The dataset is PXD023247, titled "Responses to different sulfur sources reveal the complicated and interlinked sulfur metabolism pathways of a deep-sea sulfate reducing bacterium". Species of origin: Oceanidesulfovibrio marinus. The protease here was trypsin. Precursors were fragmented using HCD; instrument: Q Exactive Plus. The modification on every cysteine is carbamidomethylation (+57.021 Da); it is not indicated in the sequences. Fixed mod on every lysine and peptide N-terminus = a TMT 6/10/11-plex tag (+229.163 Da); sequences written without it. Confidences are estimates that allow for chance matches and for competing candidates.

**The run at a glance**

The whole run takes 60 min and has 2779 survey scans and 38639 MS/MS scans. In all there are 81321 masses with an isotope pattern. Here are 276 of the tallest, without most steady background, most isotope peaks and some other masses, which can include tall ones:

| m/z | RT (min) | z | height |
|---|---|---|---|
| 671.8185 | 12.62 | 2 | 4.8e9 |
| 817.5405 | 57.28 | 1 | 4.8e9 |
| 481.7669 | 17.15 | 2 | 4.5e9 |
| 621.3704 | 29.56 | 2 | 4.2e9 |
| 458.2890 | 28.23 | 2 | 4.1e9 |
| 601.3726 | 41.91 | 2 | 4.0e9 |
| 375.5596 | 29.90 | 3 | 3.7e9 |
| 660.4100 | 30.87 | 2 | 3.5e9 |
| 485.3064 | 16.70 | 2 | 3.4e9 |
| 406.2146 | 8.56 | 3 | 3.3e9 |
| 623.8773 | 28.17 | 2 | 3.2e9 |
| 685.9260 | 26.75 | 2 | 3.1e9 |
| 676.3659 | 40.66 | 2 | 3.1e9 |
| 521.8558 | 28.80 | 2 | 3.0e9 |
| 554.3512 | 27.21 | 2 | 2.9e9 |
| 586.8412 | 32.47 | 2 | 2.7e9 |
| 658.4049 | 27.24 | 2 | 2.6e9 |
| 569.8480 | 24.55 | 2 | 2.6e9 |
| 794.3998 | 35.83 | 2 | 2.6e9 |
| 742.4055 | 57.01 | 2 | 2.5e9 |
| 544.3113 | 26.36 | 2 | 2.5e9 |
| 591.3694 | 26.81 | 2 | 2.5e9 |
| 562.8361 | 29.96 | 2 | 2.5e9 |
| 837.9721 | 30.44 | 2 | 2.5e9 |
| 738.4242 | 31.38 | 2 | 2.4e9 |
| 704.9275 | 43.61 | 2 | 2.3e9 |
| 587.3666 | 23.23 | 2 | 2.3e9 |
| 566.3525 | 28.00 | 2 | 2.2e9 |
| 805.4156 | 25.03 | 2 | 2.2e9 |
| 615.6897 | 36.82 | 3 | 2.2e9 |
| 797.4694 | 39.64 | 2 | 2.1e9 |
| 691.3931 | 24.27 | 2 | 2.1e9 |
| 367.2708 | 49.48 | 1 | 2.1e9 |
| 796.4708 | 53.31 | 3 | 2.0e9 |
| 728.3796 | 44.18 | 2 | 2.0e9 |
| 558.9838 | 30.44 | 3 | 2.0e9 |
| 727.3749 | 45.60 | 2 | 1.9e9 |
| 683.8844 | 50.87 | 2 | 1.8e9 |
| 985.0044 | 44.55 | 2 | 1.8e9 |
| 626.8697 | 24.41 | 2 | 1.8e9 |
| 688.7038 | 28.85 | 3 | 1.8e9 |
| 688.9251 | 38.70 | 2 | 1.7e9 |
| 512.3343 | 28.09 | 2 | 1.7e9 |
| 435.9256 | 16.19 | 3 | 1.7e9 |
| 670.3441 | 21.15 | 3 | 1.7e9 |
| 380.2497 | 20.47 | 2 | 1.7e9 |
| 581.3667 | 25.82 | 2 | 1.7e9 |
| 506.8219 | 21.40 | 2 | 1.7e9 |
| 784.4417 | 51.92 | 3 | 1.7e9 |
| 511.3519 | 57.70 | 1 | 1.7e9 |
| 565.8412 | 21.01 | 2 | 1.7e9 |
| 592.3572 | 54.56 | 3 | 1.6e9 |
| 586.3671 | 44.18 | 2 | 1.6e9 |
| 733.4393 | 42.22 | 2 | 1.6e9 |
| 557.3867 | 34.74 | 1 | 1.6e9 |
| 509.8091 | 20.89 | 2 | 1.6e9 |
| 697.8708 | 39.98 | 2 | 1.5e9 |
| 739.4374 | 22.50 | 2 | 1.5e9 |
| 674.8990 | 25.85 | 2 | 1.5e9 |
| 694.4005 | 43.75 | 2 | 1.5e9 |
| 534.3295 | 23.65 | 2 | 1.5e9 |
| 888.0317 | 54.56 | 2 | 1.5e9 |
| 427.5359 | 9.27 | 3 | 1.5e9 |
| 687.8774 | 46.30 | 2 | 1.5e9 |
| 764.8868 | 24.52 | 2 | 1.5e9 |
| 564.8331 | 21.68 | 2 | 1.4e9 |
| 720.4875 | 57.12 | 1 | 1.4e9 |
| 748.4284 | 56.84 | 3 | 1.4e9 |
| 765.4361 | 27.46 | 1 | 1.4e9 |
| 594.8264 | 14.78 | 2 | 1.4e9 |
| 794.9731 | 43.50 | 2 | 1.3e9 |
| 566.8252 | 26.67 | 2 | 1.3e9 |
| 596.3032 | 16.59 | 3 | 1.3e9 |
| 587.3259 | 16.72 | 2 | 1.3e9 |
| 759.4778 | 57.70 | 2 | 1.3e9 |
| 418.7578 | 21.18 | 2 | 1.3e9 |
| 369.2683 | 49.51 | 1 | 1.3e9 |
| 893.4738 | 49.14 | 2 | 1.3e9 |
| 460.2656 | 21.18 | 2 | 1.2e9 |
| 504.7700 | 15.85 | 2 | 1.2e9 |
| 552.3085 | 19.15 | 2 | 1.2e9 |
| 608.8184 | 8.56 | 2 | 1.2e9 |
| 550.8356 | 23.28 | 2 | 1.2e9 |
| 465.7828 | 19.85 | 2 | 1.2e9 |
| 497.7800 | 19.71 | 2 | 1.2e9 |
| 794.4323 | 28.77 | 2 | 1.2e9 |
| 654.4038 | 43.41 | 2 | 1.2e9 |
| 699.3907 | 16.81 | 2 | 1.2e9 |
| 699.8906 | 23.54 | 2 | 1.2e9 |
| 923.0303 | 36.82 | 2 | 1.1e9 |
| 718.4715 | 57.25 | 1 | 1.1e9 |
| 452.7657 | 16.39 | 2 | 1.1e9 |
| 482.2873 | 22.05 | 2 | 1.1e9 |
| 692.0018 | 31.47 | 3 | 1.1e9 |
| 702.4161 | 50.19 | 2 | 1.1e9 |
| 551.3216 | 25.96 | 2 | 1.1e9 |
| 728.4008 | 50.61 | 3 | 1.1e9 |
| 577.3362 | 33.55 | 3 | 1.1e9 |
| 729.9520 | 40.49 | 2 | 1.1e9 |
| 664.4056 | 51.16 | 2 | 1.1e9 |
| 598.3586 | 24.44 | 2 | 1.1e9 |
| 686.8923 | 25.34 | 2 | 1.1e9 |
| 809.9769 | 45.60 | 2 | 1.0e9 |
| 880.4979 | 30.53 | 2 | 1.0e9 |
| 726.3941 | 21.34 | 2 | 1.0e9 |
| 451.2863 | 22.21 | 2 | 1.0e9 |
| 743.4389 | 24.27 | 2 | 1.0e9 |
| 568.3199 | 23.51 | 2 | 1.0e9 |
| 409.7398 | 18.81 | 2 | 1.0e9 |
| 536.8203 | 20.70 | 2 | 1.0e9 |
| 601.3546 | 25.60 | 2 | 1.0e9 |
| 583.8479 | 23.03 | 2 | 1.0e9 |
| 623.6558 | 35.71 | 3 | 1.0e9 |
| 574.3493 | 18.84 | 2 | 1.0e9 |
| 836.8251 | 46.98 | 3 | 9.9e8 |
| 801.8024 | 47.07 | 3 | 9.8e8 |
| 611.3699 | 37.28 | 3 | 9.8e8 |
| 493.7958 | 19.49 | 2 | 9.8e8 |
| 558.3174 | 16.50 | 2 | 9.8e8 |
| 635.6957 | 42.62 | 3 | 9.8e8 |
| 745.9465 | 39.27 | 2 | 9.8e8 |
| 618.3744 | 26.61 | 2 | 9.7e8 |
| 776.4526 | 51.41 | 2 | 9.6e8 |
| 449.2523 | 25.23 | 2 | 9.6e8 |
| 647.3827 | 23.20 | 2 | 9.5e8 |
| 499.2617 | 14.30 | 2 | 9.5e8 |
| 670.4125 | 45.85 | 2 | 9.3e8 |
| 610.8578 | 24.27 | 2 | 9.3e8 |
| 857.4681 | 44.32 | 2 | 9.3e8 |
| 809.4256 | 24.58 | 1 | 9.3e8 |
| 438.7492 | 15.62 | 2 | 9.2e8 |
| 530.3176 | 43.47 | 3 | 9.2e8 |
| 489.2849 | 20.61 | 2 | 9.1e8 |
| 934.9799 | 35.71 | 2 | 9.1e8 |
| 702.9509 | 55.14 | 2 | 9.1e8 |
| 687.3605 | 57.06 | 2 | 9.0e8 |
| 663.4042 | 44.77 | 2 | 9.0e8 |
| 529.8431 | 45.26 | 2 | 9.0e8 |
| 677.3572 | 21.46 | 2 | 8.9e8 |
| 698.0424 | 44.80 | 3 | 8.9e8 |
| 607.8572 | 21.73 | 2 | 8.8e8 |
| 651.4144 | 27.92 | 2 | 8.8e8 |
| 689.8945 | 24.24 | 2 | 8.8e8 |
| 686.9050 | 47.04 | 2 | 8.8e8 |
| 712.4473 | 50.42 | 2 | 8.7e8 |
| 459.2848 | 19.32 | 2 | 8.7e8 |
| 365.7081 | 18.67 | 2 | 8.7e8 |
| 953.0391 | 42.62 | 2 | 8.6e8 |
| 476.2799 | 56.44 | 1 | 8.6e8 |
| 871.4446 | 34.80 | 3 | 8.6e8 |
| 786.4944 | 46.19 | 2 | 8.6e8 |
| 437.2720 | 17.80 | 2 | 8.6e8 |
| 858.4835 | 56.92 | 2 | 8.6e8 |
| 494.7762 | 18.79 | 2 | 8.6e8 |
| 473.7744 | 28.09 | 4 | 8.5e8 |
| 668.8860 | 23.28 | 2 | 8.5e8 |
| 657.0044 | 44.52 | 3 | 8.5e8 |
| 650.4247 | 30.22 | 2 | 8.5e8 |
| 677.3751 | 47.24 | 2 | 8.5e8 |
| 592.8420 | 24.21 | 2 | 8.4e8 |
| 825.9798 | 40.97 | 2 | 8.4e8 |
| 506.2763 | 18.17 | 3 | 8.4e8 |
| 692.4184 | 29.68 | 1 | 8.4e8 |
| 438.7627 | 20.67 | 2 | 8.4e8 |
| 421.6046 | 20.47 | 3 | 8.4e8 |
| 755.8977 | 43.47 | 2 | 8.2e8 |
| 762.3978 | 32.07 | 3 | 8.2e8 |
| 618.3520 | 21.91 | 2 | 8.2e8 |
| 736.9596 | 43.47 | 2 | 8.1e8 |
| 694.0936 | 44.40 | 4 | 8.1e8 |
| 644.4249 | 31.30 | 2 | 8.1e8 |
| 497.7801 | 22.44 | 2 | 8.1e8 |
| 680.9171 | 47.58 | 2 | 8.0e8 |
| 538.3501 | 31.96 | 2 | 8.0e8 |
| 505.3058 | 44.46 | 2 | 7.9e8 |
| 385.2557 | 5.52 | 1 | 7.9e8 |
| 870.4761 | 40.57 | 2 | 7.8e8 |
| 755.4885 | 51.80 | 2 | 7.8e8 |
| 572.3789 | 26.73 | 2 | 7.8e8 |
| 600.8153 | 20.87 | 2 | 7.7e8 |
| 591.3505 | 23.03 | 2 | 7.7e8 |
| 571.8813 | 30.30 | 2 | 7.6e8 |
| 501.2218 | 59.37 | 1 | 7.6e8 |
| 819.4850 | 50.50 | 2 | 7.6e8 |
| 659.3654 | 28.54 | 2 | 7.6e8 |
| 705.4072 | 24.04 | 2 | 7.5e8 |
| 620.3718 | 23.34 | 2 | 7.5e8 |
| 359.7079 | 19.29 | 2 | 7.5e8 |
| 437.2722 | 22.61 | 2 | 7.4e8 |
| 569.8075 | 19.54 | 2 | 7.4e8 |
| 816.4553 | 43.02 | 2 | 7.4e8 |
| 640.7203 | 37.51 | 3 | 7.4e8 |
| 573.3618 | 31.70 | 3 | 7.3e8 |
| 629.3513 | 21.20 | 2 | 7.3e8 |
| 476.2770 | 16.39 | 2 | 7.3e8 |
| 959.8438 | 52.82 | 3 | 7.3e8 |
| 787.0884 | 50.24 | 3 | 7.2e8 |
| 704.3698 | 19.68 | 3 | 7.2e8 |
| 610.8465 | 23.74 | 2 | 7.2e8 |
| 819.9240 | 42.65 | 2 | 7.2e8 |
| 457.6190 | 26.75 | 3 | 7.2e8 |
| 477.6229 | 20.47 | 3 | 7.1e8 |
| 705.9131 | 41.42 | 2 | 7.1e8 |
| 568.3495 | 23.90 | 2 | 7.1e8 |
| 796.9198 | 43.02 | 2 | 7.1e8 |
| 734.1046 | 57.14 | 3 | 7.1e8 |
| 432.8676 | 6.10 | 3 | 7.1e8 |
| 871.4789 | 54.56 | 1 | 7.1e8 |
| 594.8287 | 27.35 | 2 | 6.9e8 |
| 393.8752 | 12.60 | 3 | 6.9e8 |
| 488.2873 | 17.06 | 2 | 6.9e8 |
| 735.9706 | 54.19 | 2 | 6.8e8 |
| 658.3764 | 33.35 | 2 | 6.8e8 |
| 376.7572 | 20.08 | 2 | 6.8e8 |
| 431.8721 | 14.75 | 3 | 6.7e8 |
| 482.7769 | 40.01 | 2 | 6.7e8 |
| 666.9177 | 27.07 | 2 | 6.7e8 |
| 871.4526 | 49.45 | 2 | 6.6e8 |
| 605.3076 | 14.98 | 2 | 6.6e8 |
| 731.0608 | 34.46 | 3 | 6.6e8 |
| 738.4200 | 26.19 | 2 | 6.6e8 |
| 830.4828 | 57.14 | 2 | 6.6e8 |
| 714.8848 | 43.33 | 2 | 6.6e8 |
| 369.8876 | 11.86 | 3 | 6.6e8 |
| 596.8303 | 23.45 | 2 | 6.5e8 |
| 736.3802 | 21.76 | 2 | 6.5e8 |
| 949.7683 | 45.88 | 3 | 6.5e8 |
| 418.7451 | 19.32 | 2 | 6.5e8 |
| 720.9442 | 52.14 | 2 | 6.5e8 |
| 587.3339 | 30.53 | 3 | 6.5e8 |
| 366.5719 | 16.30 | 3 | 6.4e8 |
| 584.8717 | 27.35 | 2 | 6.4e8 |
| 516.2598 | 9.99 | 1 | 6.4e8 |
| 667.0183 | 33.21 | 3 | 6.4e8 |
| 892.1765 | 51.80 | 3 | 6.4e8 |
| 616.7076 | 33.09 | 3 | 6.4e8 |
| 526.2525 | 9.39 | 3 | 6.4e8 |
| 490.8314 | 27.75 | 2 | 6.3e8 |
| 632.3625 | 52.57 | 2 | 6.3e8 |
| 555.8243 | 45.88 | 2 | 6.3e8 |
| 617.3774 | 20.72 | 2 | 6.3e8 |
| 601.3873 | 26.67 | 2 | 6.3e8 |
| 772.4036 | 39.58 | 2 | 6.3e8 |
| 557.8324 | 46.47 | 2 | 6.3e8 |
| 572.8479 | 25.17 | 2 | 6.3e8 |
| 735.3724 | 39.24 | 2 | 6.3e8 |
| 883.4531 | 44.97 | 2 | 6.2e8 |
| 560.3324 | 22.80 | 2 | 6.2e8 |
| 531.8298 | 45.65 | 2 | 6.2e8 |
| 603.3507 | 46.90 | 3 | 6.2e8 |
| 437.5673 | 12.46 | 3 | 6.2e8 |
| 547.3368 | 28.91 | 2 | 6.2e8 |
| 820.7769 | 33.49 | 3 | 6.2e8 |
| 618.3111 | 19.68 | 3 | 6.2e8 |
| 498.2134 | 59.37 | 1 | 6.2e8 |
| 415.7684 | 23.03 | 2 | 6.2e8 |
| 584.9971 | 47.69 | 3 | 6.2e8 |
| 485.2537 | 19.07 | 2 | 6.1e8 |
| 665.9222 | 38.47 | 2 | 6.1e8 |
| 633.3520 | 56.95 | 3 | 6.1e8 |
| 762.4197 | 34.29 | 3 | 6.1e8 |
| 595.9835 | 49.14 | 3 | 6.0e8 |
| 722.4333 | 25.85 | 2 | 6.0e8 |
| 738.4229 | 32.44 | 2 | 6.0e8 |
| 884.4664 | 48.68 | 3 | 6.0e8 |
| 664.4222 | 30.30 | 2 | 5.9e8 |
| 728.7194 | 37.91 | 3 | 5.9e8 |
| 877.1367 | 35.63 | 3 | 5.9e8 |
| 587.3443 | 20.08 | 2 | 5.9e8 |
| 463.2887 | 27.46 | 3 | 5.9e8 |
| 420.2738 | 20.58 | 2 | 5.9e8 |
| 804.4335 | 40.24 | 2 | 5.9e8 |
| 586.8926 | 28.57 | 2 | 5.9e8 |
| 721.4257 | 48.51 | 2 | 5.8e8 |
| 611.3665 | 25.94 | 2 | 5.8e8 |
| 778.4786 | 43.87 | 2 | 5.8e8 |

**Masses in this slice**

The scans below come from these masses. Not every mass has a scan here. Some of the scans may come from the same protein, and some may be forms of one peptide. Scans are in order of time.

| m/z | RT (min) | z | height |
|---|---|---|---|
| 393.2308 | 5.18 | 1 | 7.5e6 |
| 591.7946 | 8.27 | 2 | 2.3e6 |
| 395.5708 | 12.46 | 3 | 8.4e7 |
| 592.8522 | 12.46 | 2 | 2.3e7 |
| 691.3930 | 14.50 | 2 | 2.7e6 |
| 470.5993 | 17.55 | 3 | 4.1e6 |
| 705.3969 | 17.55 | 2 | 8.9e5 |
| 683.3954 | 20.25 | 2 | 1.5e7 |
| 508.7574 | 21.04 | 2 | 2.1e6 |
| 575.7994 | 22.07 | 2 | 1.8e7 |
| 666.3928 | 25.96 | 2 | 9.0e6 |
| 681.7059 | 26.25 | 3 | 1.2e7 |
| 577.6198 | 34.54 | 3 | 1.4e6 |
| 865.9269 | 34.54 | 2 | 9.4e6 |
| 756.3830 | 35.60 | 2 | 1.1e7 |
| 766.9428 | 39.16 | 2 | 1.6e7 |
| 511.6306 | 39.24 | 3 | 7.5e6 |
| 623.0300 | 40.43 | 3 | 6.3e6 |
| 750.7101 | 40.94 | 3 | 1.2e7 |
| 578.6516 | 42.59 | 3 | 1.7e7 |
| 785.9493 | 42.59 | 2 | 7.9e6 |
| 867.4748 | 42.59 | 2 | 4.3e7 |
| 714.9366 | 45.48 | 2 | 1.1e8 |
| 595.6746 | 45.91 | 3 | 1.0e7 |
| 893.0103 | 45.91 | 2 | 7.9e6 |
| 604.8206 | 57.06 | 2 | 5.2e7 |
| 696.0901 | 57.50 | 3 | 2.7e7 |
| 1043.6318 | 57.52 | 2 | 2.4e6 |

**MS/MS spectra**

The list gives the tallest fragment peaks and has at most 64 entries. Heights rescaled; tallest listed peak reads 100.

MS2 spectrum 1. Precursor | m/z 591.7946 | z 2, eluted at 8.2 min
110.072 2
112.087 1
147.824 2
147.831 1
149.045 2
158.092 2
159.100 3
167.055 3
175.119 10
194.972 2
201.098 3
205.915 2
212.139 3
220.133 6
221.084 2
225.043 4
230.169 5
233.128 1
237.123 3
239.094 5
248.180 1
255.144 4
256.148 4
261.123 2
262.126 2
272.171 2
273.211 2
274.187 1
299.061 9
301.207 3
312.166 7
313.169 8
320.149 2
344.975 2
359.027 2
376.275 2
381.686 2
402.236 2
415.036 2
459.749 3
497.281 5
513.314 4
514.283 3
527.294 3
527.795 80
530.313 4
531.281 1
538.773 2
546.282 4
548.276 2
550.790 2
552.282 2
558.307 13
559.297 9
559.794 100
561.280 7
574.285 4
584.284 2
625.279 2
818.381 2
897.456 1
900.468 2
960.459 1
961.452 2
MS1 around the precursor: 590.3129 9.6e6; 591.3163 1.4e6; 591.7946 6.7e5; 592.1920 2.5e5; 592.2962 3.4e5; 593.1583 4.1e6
Leading candidate: AAADM[Oxidation]GM[Oxidation]VR
Confidence in the match: very likely, 90%
Protein: Phosphoheptose isomerase (gmhA, A0A6P1ZGZ7)
Peak labels:
  175.12 y1
  274.19 y2
  625.28 y5
  301.21 b1
  558.31 b4
  158.09 y1-17
  561.28 y5-64
  818.38 y8-64
  273.21 a1
  530.31 a4
  559.79 p-64^2
  112.09 immonium R-17
  230.17 tag ion

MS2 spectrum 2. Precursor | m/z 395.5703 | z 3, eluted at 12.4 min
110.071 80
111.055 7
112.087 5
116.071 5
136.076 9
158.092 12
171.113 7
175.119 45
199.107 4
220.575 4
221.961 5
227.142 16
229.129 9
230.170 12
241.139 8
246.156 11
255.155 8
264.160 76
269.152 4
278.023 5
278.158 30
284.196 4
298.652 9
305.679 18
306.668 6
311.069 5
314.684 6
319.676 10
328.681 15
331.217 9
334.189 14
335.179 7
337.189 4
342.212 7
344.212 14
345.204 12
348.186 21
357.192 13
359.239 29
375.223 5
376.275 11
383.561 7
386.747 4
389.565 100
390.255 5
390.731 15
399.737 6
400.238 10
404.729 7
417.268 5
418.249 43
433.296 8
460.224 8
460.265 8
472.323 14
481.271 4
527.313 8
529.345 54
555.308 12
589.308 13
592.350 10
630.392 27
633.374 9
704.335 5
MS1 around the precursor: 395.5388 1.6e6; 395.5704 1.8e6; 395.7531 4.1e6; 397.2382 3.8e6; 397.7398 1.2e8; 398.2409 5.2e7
Leading candidate: TSHTGILAR
Confidence in the match: near certain, 99%
Protein: Phosphoenolpyruvate-protein phosphotransferase (ptsP, A0A6P1ZKA8)
Peak labels:
  175.12 y1
  246.16 y2
  359.24 y3
  472.32 y4
  529.35 y5
  630.39 y6
  331.22 b1
  418.25 b2
  555.31 b3
  278.16 b3^2
  328.68 b4^2
  357.19 b5^2
  158.09 y1-17
  229.13 y2-17
  342.21 y3-17
  375.22 y7-18^2
  400.24 b2-18
  269.15 b3-18^2
  319.68 b4-18^2
  348.19 b5-18^2
  404.73 b6-18^2
  390.26 a2
  527.31 a3
  389.57 p-18^3
  171.11 int. GI
  284.20 int. GIL
  110.07 immonium H
  112.09 immonium R-17
  230.17 tag ion

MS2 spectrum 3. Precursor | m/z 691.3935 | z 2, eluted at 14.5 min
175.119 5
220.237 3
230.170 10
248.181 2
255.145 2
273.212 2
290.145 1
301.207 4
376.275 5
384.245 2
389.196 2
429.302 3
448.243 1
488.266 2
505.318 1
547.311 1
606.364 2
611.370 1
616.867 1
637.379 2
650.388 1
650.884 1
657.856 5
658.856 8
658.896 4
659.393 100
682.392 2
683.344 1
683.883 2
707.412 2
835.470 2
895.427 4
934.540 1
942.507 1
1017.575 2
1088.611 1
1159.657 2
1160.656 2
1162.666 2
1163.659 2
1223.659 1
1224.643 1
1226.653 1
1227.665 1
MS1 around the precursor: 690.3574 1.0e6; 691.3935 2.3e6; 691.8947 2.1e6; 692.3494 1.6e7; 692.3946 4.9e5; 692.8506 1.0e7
Leading candidate: AM[Oxidation]VQTTEK
Confidence in the match: very likely, 90%
Protein: Protein-glutamate methylesterase/protein-glutamine glutaminase (cheB, A0ABX6NEV8)
Peak labels:
  376.28 y1
  505.32 y2
  606.36 y3
  707.41 y4
  835.47 y5
  934.54 y6
  301.21 b1
  448.24 b2
  547.31 b3
  1017.58 y7-64
  384.25 b2-64
  611.37 b4-64
  942.51 b7-64
  273.21 a1
  659.39 p-64^2
  682.39 p-18^2
  230.17 tag ion

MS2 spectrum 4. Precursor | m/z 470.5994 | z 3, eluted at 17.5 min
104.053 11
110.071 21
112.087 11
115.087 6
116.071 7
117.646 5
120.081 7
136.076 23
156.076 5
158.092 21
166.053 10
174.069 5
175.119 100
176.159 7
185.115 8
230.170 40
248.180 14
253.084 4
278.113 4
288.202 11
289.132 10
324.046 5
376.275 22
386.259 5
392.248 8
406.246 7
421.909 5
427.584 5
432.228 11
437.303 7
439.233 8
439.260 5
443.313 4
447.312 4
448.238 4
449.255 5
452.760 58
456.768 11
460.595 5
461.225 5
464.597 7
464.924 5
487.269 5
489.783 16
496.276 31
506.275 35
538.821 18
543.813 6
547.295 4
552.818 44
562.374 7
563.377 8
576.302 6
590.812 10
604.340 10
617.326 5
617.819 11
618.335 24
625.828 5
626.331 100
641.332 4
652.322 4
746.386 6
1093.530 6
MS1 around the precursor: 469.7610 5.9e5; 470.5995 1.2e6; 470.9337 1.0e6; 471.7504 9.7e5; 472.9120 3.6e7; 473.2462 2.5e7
Leading candidate: SDKDSLMR
Confidence in the match: near certain, 99%
Protein: Methyl-accepting chemotaxis protein (E8L03_11560, A0ABX6NH34)
Peak labels:
  175.12 y1
  506.28 y4
  489.78 y6^2
  547.30 y7^2
  432.23 b2
  452.76 b4^2
  496.28 b5^2
  552.82 b6^2
  618.34 b7^2
  158.09 y1-17
  289.13 y2-17
  487.27 b5-18^2
  543.81 b6-18^2
  464.60 p-18^3
  464.92 p-17^3
  104.05 immonium M
  112.09 immonium R-17
  230.17 tag ion

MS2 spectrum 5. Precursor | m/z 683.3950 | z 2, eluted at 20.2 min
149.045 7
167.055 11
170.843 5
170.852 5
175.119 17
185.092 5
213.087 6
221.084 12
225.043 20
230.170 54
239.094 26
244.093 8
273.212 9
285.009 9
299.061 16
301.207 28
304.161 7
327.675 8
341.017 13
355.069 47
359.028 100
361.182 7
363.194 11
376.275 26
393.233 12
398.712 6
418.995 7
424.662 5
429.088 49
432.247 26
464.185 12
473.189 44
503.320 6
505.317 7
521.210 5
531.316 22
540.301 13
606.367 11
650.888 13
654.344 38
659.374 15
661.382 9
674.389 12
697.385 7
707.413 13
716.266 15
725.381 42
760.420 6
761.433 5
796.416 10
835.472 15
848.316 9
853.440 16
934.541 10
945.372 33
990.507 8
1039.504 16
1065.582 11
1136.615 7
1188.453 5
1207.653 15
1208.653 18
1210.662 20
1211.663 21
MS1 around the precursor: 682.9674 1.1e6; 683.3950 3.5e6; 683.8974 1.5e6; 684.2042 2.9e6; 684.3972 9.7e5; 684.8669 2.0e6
Relative to scan 3, this peptide measures about 16.00 Da lighter. Shared peaks include scan 3's b1, y1, y2, y3, y4, y5 and y6. Moved by the same mass: that scan's b2 to 432.25, b3 to 531.32.
Leading candidate: AMVQTTEK
Confidence in the match: near certain, 99%
Protein: Protein-glutamate methylesterase/protein-glutamine glutaminase (cheB, A0ABX6NEV8)
Peak labels:
  376.28 y1
  505.32 y2
  606.37 y3
  707.41 y4
  835.47 y5
  934.54 y6
  1065.58 y7
  301.21 b1
  432.25 b2
  531.32 b3
  659.37 b4
  760.42 b5
  990.51 b7
  273.21 a1
  503.32 a3
  674.39 p-18^2
  230.17 tag ion

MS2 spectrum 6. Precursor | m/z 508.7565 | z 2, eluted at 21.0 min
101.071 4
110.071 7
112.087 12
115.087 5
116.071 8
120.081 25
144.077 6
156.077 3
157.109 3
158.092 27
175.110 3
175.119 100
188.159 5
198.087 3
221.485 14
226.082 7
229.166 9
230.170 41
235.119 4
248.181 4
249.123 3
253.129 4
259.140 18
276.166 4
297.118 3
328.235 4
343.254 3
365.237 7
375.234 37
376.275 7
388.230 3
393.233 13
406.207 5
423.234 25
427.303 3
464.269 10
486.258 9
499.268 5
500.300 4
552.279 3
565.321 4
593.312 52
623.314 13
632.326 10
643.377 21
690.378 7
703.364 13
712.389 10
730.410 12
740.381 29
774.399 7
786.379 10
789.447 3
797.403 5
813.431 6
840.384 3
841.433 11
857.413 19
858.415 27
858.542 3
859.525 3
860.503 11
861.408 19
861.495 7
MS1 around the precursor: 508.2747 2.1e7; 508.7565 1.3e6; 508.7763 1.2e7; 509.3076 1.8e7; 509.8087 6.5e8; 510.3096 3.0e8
Leading candidate: no confident match

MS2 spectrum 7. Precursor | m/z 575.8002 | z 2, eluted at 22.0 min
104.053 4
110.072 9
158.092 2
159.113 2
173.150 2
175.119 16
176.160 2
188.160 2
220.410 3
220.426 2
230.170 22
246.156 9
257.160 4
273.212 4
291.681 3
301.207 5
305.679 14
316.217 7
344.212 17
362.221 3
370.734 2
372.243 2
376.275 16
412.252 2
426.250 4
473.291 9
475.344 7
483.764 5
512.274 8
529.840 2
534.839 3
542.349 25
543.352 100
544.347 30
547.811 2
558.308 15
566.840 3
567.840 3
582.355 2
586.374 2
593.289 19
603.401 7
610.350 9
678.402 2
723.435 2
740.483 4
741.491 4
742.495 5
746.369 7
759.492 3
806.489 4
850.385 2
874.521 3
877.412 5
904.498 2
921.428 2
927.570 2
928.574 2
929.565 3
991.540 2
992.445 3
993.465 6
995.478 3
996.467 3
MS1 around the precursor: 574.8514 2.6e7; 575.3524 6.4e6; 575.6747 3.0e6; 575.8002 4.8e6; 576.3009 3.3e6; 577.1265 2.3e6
Against scan 1, the neutral mass is about 31.99 Da lighter. Shared peaks include scan 1's b1, b4 and y1. Shifted by that mass: scan 1's y5 to 593.29.
Leading candidate: AAADMGMVR
Confidence in the match: near certain, 99%
Protein: Phosphoheptose isomerase (gmhA, A0A6P1ZGZ7)
Peak labels:
  175.12 y1
  593.29 y5
  850.39 y8
  301.21 b1
  372.24 b2
  558.31 b4
  746.37 b6
  877.41 b7
  158.09 y1-17
  257.16 y2-17
  273.21 a1
  104.05 immonium M
  230.17 tag ion

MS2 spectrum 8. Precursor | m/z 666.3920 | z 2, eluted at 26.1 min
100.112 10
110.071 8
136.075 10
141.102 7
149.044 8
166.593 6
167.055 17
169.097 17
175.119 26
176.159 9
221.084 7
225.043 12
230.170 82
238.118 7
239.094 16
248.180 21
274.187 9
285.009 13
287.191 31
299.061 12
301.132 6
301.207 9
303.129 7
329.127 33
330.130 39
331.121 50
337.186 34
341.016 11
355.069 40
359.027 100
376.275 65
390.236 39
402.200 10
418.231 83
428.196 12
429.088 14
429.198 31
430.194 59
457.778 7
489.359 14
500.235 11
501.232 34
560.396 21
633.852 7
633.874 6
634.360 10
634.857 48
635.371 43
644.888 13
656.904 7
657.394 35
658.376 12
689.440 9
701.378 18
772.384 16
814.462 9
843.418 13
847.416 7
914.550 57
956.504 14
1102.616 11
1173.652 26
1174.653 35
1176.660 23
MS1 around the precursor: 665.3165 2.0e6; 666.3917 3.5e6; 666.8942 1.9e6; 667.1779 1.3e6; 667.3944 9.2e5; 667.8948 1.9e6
Leading candidate: GMPQEAIK
Confidence in the match: near certain, 99%
Protein: Protein-glutamate methylesterase/protein-glutamine glutaminase (cheB, A0ABX6NEV8)
Peak labels:
  376.28 y1
  489.36 y2
  560.40 y3
  689.44 y4
  914.55 y6
  457.78 y6^2
  287.19 b1
  418.23 b2
  772.38 b5
  843.42 b6
  956.50 b7
  390.24 a2
  230.17 tag ion

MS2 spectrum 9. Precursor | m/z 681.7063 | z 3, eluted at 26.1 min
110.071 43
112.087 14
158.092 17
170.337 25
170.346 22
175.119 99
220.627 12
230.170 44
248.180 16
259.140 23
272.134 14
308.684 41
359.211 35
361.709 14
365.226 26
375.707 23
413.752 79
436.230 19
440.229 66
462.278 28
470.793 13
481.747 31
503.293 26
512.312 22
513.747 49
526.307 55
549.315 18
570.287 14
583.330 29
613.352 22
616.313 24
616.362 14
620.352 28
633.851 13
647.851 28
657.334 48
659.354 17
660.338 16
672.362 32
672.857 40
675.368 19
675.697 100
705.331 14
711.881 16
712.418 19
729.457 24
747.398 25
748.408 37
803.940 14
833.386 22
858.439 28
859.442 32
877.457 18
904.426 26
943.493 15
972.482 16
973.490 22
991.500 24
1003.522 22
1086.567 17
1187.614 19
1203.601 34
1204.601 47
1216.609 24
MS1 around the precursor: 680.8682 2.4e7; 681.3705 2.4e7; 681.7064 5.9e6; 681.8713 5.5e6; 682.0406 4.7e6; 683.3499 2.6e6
Leading candidate: RTELPPQNEQAIFNR picked at isotope +1
Confidence in the match: near certain, 99%
Protein: Protein HflC (hflC, A0A6P1ZMA4)
Peak labels:
  175.12 y1
  436.23 y3
  549.32 y4
  620.35 y5
  748.41 y6
  877.46 y7
  991.50 y8
  1216.61 y10
  657.33 y11^2
  616.36 b3
  308.68 b3^2
  365.23 b4^2
  413.75 b5^2
  462.28 b6^2
  526.31 b7^2
  583.33 b8^2
  647.85 b9^2
  711.88 b10^2
  747.40 b11^2
  803.94 b12^2
  158.09 y1-17
  272.13 y2-17
  859.44 y7-18
  973.49 y8-18
  712.42 b4-17
  675.37 p-18^3
  675.70 p-17^3
  112.09 immonium R-17
  230.17 tag ion

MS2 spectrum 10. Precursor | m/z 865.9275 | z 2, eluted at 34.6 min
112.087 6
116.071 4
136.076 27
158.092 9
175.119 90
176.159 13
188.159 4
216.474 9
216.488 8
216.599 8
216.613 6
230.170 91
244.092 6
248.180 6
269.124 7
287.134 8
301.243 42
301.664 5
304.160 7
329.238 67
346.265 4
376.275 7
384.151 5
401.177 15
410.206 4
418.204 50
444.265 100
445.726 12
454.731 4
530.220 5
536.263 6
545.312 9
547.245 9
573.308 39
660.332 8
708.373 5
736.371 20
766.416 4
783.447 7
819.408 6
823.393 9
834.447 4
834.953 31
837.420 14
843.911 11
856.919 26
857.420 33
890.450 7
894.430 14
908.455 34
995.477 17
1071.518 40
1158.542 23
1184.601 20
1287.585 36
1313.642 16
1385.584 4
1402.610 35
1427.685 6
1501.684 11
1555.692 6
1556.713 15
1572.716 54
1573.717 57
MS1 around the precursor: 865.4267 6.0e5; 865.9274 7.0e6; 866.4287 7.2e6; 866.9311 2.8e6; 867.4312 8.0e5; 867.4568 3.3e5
Leading candidate: VDEYTAYIENER
Confidence in the match: near certain, 99%
Protein: Methyl-accepting chemotaxis protein (E8L03_11560, A0ABX6NH34)
Peak labels:
  175.12 y1
  304.16 y2
  418.20 y3
  547.25 y4
  660.33 y5
  823.39 y6
  894.43 y7
  995.48 y8
  1158.54 y9
  1287.59 y10
  1402.61 y11
  329.24 b1
  444.27 b2
  573.31 b3
  736.37 b4
  837.42 b5
  908.46 b6
  1071.52 b7
  1184.60 b8
  1313.64 b9
  1427.69 b10
  158.09 y1-17
  287.13 y2-17
  401.18 y3-17
  530.22 y4-17
  1385.58 y11-17
  819.41 b5-18
  890.45 b6-18
  301.24 a1
  545.31 a3
  708.37 a4
  856.92 p-18^2
  244.09 int. EN
  112.09 immonium R-17
  136.08 immonium Y
  230.17 tag ion
  857.42 p-18^2+i

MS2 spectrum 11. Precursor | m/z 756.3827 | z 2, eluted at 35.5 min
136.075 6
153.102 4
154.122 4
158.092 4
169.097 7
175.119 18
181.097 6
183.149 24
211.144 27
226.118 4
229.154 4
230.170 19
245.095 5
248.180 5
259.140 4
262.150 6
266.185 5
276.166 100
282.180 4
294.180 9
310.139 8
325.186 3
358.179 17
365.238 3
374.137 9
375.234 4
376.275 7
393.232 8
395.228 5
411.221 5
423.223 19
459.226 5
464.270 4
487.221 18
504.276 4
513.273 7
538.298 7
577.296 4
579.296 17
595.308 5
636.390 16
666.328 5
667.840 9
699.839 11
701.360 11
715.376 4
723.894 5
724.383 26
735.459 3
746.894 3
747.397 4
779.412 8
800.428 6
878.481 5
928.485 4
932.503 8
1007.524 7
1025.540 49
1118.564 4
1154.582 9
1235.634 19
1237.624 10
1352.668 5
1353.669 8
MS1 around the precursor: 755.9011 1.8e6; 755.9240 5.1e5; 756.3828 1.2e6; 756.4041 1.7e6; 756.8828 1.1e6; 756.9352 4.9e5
Leading candidate: not identified
Several fragments fit a peptide of similar m/z: YADSIVELDTR (2+), giving y1 175.12, y2 276.17, b2 464.27, y4 504.28, b3 579.30, b4 666.33, b5 779.41, b6 878.48, y8 932.50, b7 1007.52, y10 1118.56, b9 1235.63

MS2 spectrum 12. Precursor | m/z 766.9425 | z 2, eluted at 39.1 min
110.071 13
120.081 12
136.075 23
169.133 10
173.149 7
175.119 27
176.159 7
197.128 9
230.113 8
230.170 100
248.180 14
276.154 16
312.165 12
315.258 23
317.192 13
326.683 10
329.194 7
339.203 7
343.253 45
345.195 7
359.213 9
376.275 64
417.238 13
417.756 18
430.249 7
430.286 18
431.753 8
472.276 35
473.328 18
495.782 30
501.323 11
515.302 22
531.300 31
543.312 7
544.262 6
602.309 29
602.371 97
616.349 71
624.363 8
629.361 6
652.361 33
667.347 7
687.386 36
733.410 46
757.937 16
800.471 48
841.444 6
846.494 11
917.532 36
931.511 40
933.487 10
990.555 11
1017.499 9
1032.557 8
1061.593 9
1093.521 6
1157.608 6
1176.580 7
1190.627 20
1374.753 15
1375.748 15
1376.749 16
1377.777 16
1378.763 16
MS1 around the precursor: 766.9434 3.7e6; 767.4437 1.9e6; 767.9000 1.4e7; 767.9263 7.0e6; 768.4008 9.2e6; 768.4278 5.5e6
Leading candidate: LSADAIMPEK
Confidence in the match: near certain, 99%
Protein: Protein-glutamate methylesterase/protein-glutamine glutaminase (cheB, A0ABX6NEV8)
Peak labels:
  376.28 y1
  602.37 y3
  733.41 y4
  846.49 y5
  917.53 y6
  1032.56 y7
  1190.63 y9
  343.25 b1
  430.29 b2
  501.32 b3
  616.35 b4
  687.39 b5
  800.47 b6
  931.51 b7
  1157.61 b9
  315.26 a1
  473.33 a3
  757.94 p-18^2
  230.17 tag ion
Further peaks fit a co-eluting peptide: EAFGLADCLPGR (2+), giving y1 175.12, y3 329.19, b2 430.25, y5 602.31, b7 933.49, b8 1093.52, y11 1176.58

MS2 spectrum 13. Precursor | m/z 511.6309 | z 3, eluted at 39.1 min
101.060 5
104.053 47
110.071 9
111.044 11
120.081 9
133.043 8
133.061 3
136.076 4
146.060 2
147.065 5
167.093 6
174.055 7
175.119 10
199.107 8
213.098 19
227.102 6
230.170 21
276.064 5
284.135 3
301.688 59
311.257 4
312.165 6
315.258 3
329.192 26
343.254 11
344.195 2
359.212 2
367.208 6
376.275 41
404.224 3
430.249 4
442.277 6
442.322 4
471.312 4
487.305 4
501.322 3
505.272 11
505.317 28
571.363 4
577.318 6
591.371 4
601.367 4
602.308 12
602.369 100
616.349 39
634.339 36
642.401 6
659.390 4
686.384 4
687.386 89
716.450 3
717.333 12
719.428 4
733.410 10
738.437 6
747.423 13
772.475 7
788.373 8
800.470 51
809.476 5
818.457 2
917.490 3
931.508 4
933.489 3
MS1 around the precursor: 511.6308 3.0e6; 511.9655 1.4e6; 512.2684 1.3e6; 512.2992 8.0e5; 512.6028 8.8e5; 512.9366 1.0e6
Same neutral mass as scan 12, in a different charge state and at about the same time. The peaks in common include scan 12's b3, b4, b5, b6, b7, y1, y3 and y4.
Leading candidate: LSADAIMPEK
Confidence in the match: near certain, 99%
Protein: Protein-glutamate methylesterase/protein-glutamine glutaminase (cheB, A0ABX6NEV8)
Peak labels:
  376.28 y1
  505.32 y2
  602.37 y3
  301.69 y3^2
  733.41 y4
  367.21 y4^2
  343.25 b1
  501.32 b3
  616.35 b4
  687.39 b5
  800.47 b6
  931.51 b7
  487.31 y2-18
  315.26 a1
  659.39 a5
  772.48 a6
  199.11 int. PE-28
  227.10 int. PE
  104.05 immonium M
  230.17 tag ion
Further peaks fit a co-eluting peptide: EAFGLADCLPGR (3+), giving y1 175.12, y3 329.19, b2 430.25, y4 442.28, b3 577.32, y5 602.31, b4 634.34, y6 717.33, b5 747.42, y7 788.37, b6 818.46, b7 933.49

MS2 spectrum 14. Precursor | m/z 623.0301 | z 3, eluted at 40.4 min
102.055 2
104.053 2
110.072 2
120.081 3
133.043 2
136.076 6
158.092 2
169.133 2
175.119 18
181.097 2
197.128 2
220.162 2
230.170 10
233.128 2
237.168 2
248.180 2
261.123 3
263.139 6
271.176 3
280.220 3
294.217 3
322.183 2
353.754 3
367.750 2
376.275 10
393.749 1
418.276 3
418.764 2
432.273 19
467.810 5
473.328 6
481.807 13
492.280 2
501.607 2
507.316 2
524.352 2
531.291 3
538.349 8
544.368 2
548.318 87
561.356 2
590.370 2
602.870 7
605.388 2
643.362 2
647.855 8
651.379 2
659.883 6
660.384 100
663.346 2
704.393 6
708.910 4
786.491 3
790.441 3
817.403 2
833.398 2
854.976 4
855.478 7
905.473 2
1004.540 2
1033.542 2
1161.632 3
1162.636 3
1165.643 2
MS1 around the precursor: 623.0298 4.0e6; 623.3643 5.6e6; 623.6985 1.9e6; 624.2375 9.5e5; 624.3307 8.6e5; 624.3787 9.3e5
Leading candidate: KFEVIEDPYLR
Confidence in the match: near certain, 99%
Protein: Phosphoenolpyruvate-protein phosphotransferase (ptsP, A0A6P1ZKA8)
Peak labels:
  175.12 y1
  548.32 y4
  663.35 y5
  905.47 y7
  1004.54 y8
  294.22 b1^2
  367.75 b2^2
  432.27 b3^2
  481.81 b4^2
  538.35 b5^2
  602.87 b6^2
  660.38 b7^2
  708.91 b8^2
  790.44 b9^2
  158.09 y1-17
  271.18 y2-17
  531.29 y4-17
  651.38 b7-18^2
  233.13 int. PY-28
  261.12 int. PY
  102.06 immonium E
  120.08 immonium F
  136.08 immonium Y
  230.17 tag ion

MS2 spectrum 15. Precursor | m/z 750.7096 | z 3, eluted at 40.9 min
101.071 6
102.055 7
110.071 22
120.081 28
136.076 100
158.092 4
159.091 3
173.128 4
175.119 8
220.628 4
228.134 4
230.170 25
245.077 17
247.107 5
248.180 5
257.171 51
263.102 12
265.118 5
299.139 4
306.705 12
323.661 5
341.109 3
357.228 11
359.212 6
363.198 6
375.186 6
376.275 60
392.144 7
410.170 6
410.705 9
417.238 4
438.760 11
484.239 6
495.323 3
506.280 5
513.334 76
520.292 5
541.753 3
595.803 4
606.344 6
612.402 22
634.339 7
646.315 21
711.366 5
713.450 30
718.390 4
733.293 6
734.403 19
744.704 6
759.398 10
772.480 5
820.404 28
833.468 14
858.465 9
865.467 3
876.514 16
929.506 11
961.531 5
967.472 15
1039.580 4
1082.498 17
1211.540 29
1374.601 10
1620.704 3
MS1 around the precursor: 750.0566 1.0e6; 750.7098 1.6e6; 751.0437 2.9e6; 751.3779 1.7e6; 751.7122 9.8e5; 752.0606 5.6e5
Leading candidate: EFQDAFDEYYTVHK
Confidence in the match: near certain, 99%
Protein: Methyl-accepting chemotaxis protein (E8L03_11560, A0ABX6NH34)
Peak labels:
  376.28 y1
  513.33 y2
  257.17 y2^2
  612.40 y3
  306.71 y3^2
  713.45 y4
  357.23 y4^2
  876.51 y5
  438.76 y5^2
  1039.58 y6
  520.29 y6^2
  359.21 b1
  506.28 b2
  634.34 b3
  820.40 b5
  967.47 b6
  1082.50 b7
  1211.54 b8
  1374.60 b9
  495.32 y2-18
  1620.70 b11-18
  606.34 a3
  744.70 p-18^3
  245.08 int. DE
  247.11 int. YT-18
  263.10 int. FD
  265.12 int. YT
  392.14 int. FDE
  101.07 immonium Q
  102.06 immonium E
  110.07 immonium H
  120.08 immonium F
  136.08 immonium Y
  230.17 tag ion

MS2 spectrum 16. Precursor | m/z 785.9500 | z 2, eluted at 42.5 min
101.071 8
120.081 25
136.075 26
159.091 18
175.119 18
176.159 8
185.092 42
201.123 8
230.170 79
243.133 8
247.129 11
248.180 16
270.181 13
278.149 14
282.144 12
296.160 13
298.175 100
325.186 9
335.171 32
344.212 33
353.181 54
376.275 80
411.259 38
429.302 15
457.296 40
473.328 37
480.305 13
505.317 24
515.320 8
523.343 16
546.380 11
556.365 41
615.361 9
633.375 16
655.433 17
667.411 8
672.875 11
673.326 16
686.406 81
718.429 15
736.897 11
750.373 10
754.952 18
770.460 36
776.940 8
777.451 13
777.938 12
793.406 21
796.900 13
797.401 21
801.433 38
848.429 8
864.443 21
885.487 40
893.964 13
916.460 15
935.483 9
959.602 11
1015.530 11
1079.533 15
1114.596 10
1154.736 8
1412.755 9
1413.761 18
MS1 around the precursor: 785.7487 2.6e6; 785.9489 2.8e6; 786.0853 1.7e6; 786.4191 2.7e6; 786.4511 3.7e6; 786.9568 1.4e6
Leading candidate: NLVVDN[Deamidated]YFK
Confidence in the match: near certain, 99%
Protein: Protein HflC (hflC, A0A6P1ZMA4)
Peak labels:
  376.28 y1
  523.34 y2
  686.41 y3
  801.43 y4
  916.46 y5
  1015.53 y6
  1114.60 y7
  344.21 b1
  457.30 b2
  556.37 b3
  655.43 b4
  770.46 b5
  885.49 b6
  429.30 a2
  776.94 p-18^2
  120.08 immonium F
  136.08 immonium Y
  230.17 tag ion

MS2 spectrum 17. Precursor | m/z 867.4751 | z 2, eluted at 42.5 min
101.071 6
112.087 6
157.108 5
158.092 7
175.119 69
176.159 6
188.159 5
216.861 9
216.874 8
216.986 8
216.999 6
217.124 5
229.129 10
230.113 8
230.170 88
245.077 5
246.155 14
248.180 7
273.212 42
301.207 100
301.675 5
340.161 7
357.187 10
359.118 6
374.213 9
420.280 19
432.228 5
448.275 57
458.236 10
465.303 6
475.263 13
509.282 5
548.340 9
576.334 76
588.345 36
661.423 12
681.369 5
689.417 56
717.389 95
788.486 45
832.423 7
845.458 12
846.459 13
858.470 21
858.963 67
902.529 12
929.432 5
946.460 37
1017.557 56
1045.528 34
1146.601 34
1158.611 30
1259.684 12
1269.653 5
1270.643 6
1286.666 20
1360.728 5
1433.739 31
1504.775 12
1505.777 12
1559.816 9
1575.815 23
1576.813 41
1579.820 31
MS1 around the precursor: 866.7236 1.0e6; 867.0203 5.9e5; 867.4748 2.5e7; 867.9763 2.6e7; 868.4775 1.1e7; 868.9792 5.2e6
Leading candidate: AFQLVNDELTQAR
Confidence in the match: near certain, 99%
Protein: Phosphoenolpyruvate-protein phosphotransferase (ptsP, A0A6P1ZKA8)
Peak labels:
  175.12 y1
  246.16 y2
  374.21 y3
  475.26 y4
  588.35 y5
  717.39 y6
  832.42 y7
  946.46 y8
  1045.53 y9
  1158.61 y10
  1286.67 y11
  1433.74 y12
  301.21 b1
  448.28 b2
  576.33 b3
  689.42 b4
  788.49 b5
  902.53 b6
  1017.56 b7
  1146.60 b8
  1259.68 b9
  1360.73 b10
  1559.82 b12
  157.11 y1-18
  158.09 y1-17
  229.13 y2-17
  357.19 y3-17
  458.24 y4-17
  929.43 y8-17
  1269.65 y11-17
  273.21 a1
  420.28 a2
  548.34 a3
  661.42 a4
  858.47 p-18^2
  858.96 p-17^2
  230.11 int. TQ
  245.08 int. DE
  359.12 int. NDE
  101.07 immonium Q
  112.09 immonium R-17
  230.17 tag ion

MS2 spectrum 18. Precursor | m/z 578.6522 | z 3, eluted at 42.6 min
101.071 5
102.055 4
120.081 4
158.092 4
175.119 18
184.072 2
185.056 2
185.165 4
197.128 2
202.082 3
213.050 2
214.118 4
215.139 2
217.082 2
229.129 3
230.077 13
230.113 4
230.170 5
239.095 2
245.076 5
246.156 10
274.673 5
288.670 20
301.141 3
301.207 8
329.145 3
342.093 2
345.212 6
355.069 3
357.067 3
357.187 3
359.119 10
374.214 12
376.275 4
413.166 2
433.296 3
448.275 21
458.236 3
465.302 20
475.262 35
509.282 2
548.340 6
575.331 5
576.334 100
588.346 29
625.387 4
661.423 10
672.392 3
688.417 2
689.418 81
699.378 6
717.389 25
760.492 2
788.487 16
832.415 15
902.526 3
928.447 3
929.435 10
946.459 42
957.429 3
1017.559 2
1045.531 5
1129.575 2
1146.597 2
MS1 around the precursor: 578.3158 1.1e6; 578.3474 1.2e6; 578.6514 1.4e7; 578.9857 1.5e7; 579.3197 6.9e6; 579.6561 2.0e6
The same neutral mass as scan 17, in a different charge state and at about the same time. Recurring here: that scan's y2, y3, y4, y5, y6, y7, y8 and y9.
Leading candidate: AFQLVNDELTQAR
Confidence in the match: near certain, 99%
Protein: Phosphoenolpyruvate-protein phosphotransferase (ptsP, A0A6P1ZKA8)
Peak labels:
  175.12 y1
  246.16 y2
  374.21 y3
  475.26 y4
  588.35 y5
  717.39 y6
  832.42 y7
  946.46 y8
  1045.53 y9
  301.21 b1
  448.28 b2
  576.33 b3
  689.42 b4
  788.49 b5
  902.53 b6
  1017.56 b7
  1146.60 b8
  158.09 y1-17
  229.13 y2-17
  357.19 y3-17
  458.24 y4-17
  699.38 y6-18
  928.45 y8-18
  929.44 y8-17
  672.39 b4-17
  1129.58 b8-17
  548.34 a3
  661.42 a4
  760.49 a5
  197.13 int. LT-18
  202.08 int. ND-28
  214.12 int. VN
  215.14 int. LT
  217.08 int. DE-28
  230.08 int. ND
  230.11 int. TQ
  245.08 int. DE
  329.15 int. VND
  359.12 int. NDE
  101.07 immonium Q
  102.06 immonium E
  120.08 immonium F
  230.17 tag ion

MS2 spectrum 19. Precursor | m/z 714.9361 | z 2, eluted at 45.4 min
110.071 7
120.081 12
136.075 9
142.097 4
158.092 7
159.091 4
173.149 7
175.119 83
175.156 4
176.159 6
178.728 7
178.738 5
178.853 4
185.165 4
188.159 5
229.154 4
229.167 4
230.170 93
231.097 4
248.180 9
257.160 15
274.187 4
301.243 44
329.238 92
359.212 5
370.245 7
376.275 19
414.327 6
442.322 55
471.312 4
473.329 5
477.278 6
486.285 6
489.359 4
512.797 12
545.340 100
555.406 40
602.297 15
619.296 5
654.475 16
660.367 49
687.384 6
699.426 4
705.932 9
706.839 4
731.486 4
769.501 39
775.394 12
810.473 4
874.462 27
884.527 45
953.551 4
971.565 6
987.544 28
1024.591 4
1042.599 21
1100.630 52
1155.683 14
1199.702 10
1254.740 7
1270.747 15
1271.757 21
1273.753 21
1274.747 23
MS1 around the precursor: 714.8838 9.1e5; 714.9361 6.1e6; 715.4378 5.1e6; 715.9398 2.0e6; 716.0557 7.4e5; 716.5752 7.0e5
Leading candidate: VLIVDDSALVR
Confidence in the match: near certain, 99%
Protein: Protein-glutamate methylesterase/protein-glutamine glutaminase (cheB, A0ABX6NEV8)
Peak labels:
  175.12 y1
  274.19 y2
  545.34 y5
  660.37 y6
  775.39 y7
  874.46 y8
  987.54 y9
  1100.63 y10
  329.24 b1
  442.32 b2
  555.41 b3
  654.48 b4
  769.50 b5
  884.53 b6
  971.57 b7
  1042.60 b8
  1155.68 b9
  1254.74 b10
  158.09 y1-17
  257.16 y2-17
  370.25 y3-17
  953.55 b7-18
  1024.59 b8-18
  301.24 a1
  414.33 a2
  705.93 p-18^2
  230.17 tag ion

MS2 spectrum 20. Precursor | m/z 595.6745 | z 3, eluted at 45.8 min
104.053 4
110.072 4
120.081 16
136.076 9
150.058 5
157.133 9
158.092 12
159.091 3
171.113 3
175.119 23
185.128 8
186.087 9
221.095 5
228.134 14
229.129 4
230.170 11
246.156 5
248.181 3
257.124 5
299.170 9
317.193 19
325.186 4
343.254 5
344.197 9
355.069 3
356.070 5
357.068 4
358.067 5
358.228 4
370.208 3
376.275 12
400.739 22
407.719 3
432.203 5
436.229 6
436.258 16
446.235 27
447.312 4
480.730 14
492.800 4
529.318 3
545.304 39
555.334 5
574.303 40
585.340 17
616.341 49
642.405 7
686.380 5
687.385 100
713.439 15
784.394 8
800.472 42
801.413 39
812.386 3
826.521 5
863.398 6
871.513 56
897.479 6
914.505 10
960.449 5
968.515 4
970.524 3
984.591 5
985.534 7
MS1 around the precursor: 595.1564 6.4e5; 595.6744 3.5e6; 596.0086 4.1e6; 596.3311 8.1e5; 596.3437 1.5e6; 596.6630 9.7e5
Leading candidate: QTDLLALNAAVEAAR
Confidence in the match: near certain, 99%
Protein: Methyl-accepting chemotaxis protein (E8L03_11560, A0ABX6NH34)
Peak labels:
  175.12 y1
  246.16 y2
  317.19 y3
  446.24 y4
  545.30 y5
  616.34 y6
  344.20 y7^2
  801.41 y8
  914.51 y9
  985.53 y10
  358.23 b1
  574.30 b3
  687.39 b4
  800.47 b5
  871.51 b6
  984.59 b7
  158.09 y1-17
  229.13 y2-17
  784.39 y8-17
  897.48 y9-17
  968.52 y10-17
  157.13 int. LA-28
  171.11 int. AV
  185.13 int. LA
  186.09 int. NA
  228.13 int. LN
  257.12 int. NAA
  299.17 int. ALN
  370.21 int. ALNA
  230.17 tag ion

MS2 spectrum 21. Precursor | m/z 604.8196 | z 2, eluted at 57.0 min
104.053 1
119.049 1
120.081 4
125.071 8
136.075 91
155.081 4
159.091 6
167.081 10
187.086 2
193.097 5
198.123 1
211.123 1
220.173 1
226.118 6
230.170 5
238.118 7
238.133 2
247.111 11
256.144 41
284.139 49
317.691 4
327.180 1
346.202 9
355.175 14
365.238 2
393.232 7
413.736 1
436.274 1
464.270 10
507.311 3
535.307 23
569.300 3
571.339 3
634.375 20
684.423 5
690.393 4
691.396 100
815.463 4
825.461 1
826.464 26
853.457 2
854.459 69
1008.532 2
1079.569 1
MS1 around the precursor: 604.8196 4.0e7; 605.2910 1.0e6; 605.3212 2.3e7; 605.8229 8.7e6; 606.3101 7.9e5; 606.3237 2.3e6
Leading candidate: GNVALMFPM
Confidence in the match: long shot, 30%
Other possibilities: something unlisted (likely, 70%)
Protein: Phosphoenolpyruvate-protein phosphotransferase (ptsP, A0A6P1ZKA8), if the peptide is right
Peak labels:
  247.11 y2
  571.34 b4
  684.42 b5
  815.46 b6
  104.05 immonium M
  120.08 immonium F
  230.17 tag ion

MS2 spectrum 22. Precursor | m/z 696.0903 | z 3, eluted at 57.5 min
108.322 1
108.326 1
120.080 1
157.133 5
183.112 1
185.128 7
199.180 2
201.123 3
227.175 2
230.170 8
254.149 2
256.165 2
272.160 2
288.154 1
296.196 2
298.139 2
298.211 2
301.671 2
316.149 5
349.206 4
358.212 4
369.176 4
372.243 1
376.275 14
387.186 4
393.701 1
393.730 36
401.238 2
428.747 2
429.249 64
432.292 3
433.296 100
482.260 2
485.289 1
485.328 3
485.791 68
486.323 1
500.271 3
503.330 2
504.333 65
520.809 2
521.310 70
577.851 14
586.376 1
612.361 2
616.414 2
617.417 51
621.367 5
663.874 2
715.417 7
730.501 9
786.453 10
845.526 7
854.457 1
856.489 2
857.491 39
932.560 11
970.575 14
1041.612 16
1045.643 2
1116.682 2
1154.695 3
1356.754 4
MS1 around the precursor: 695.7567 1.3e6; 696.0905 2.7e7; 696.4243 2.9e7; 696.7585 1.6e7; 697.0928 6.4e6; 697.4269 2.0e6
Leading candidate: AALTEAALAISDIIAGK
Confidence in the match: near certain, 99%
Protein: Uncharacterized protein (DQK91_03920, A0A6P1ZNF6)
Peak labels:
  376.28 y1
  433.30 y2
  504.33 y3
  617.42 y4
  730.50 y5
  845.53 y6
  932.56 y7
  1045.64 y8
  1116.68 y9
  372.24 b2
  485.33 b3
  586.38 b4
  715.42 b5
  786.45 b6
  857.49 b7
  970.58 b8
  1041.61 b9
  1154.70 b10
  1356.75 b12
  486.32 y3-18
  157.13 int. AL-28
  183.11 int. IS-18
  185.13 int. AL
  199.18 int. II-28
  201.12 int. IS
  227.18 int. II
  254.15 int. AIS-18
  256.17 int. AAL
  272.16 int. AIS
  298.14 int. ISD-18
  298.21 int. LAI
  316.15 int. ISD
  387.19 int. AISD
  230.17 tag ion

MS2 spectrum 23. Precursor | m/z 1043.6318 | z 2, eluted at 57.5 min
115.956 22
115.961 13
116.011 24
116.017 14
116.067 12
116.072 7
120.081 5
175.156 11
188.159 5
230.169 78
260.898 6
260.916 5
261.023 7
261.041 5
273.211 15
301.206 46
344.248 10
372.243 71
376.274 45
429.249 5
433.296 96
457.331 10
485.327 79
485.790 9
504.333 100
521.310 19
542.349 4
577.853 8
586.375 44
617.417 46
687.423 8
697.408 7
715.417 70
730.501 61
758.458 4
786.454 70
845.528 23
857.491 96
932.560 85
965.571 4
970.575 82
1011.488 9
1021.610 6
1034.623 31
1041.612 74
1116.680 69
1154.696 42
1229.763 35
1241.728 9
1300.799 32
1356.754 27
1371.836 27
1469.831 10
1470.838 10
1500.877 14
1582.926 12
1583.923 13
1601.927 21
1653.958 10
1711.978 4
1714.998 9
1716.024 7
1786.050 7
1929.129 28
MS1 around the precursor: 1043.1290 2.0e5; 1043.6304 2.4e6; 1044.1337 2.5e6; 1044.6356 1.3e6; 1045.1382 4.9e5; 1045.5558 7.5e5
Same neutral mass as scan 22, at another charge and at about the same time. The peaks in common include scan 22's y1, y2, y3, y4, y5, y6, y7 and y9.
Leading candidate: AALTEAALAISDIIAGK
Confidence in the match: near certain, 99%
Protein: Uncharacterized protein (DQK91_03920, A0A6P1ZNF6)
Peak labels:
  376.27 y1
  433.30 y2
  504.33 y3
  617.42 y4
  730.50 y5
  845.53 y6
  932.56 y7
  1116.68 y9
  1229.76 y10
  1300.80 y11
  1371.84 y12
  1500.88 y13
  1601.93 y14
  1715.00 y15
  1786.05 y16
  301.21 b1
  372.24 b2
  485.33 b3
  586.38 b4
  715.42 b5
  786.45 b6
  857.49 b7
  970.58 b8
  1041.61 b9
  1154.70 b10
  1241.73 b11
  1356.75 b12
  1469.83 b13
  1582.93 b14
  1653.96 b15
  1583.92 y14-18
  697.41 b5-18
  273.21 a1
  344.25 a2
  457.33 a3
  687.42 a5
  758.46 a6
  1034.62 p-18^2
  230.17 tag ion
  1470.84 b13+i

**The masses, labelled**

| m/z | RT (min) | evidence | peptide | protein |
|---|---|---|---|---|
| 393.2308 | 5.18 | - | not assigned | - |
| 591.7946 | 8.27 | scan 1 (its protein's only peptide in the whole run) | AAADM[Oxidation]GM[Oxidation]VR | gmhA (rests on one peptide) |
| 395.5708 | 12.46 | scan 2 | TSHTGILAR | ptsP |
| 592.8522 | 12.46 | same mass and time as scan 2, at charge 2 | TSHTGILAR | ptsP |
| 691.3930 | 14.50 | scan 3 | AM[Oxidation]VQTTEK | cheB |
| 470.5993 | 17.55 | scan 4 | SDKDSLMR | Methyl-accepting chemotaxis protein (A0ABX6NH34) |
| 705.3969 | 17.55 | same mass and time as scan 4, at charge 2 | SDKDSLMR | Methyl-accepting chemotaxis protein (A0ABX6NH34) |
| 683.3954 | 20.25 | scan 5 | AMVQTTEK | cheB |
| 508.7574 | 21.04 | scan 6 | not assigned | - |
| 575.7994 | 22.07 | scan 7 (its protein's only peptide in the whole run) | AAADMGMVR | gmhA (rests on one peptide) |
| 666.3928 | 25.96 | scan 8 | GMPQEAIK | cheB |
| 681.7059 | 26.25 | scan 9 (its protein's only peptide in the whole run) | RTELPPQNEQAIFNR picked at isotope +1 | hflC (rests on one peptide) |
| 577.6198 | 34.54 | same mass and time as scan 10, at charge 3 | VDEYTAYIENER | Methyl-accepting chemotaxis protein (A0ABX6NH34) |
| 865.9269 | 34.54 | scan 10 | VDEYTAYIENER | Methyl-accepting chemotaxis protein (A0ABX6NH34) |
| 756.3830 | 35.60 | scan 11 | not assigned | - |
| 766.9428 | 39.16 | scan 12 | LSADAIMPEK | cheB |
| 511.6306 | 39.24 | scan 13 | LSADAIMPEK | cheB |
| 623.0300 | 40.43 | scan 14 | KFEVIEDPYLR | ptsP |
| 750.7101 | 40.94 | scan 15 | EFQDAFDEYYTVHK | Methyl-accepting chemotaxis protein (A0ABX6NH34) |
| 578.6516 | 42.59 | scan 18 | AFQLVNDELTQAR | ptsP |
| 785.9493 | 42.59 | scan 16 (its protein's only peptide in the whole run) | NLVVDN[Deamidated]YFK | hflC (rests on one peptide) |
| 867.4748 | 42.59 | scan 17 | AFQLVNDELTQAR | ptsP |
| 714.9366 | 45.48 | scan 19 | VLIVDDSALVR | cheB |
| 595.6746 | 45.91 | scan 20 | QTDLLALNAAVEAAR | Methyl-accepting chemotaxis protein (A0ABX6NH34) |
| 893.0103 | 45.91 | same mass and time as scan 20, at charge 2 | QTDLLALNAAVEAAR | Methyl-accepting chemotaxis protein (A0ABX6NH34) |
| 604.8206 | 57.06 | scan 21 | GNVALMFPM (only a guess) | ptsP, if the peptide is right |
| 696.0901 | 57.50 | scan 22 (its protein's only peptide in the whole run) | AALTEAALAISDIIAGK | Uncharacterized protein (A0A6P1ZNF6) (rests on one peptide) |
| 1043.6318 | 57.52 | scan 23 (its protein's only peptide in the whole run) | AALTEAALAISDIIAGK | Uncharacterized protein (A0A6P1ZNF6) (rests on one peptide) |

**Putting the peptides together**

- Scans 2, 14, 17 and 18: 3 peptides of Phosphoenolpyruvate-protein phosphotransferase (ptsP, A0A6P1ZKA8). These scans cover residues 51-63, 118-128 and 193-201 of its 597 residues. Scan 21 may belong here too.
- Scans 3, 5, 8, 12, 13 and 19: 4 peptides of Protein-glutamate methylesterase/protein-glutamine glutaminase (cheB, A0ABX6NEV8). These scans cover residues 9-19, 152-161, 165-172 and 328-335 of its 359 residues.
- Scans 4, 10, 15 and 20: 4 peptides of Methyl-accepting chemotaxis protein (E8L03_11560, A0ABX6NH34). These scans cover residues 78-89, 113-126, 492-499 and 612-626 of its 803 residues.
- Scans 9 and 16: 2 peptides of Protein HflC (hflC, A0A6P1ZMA4). These scans cover residues 82-90 and 167-181 of its 281 residues.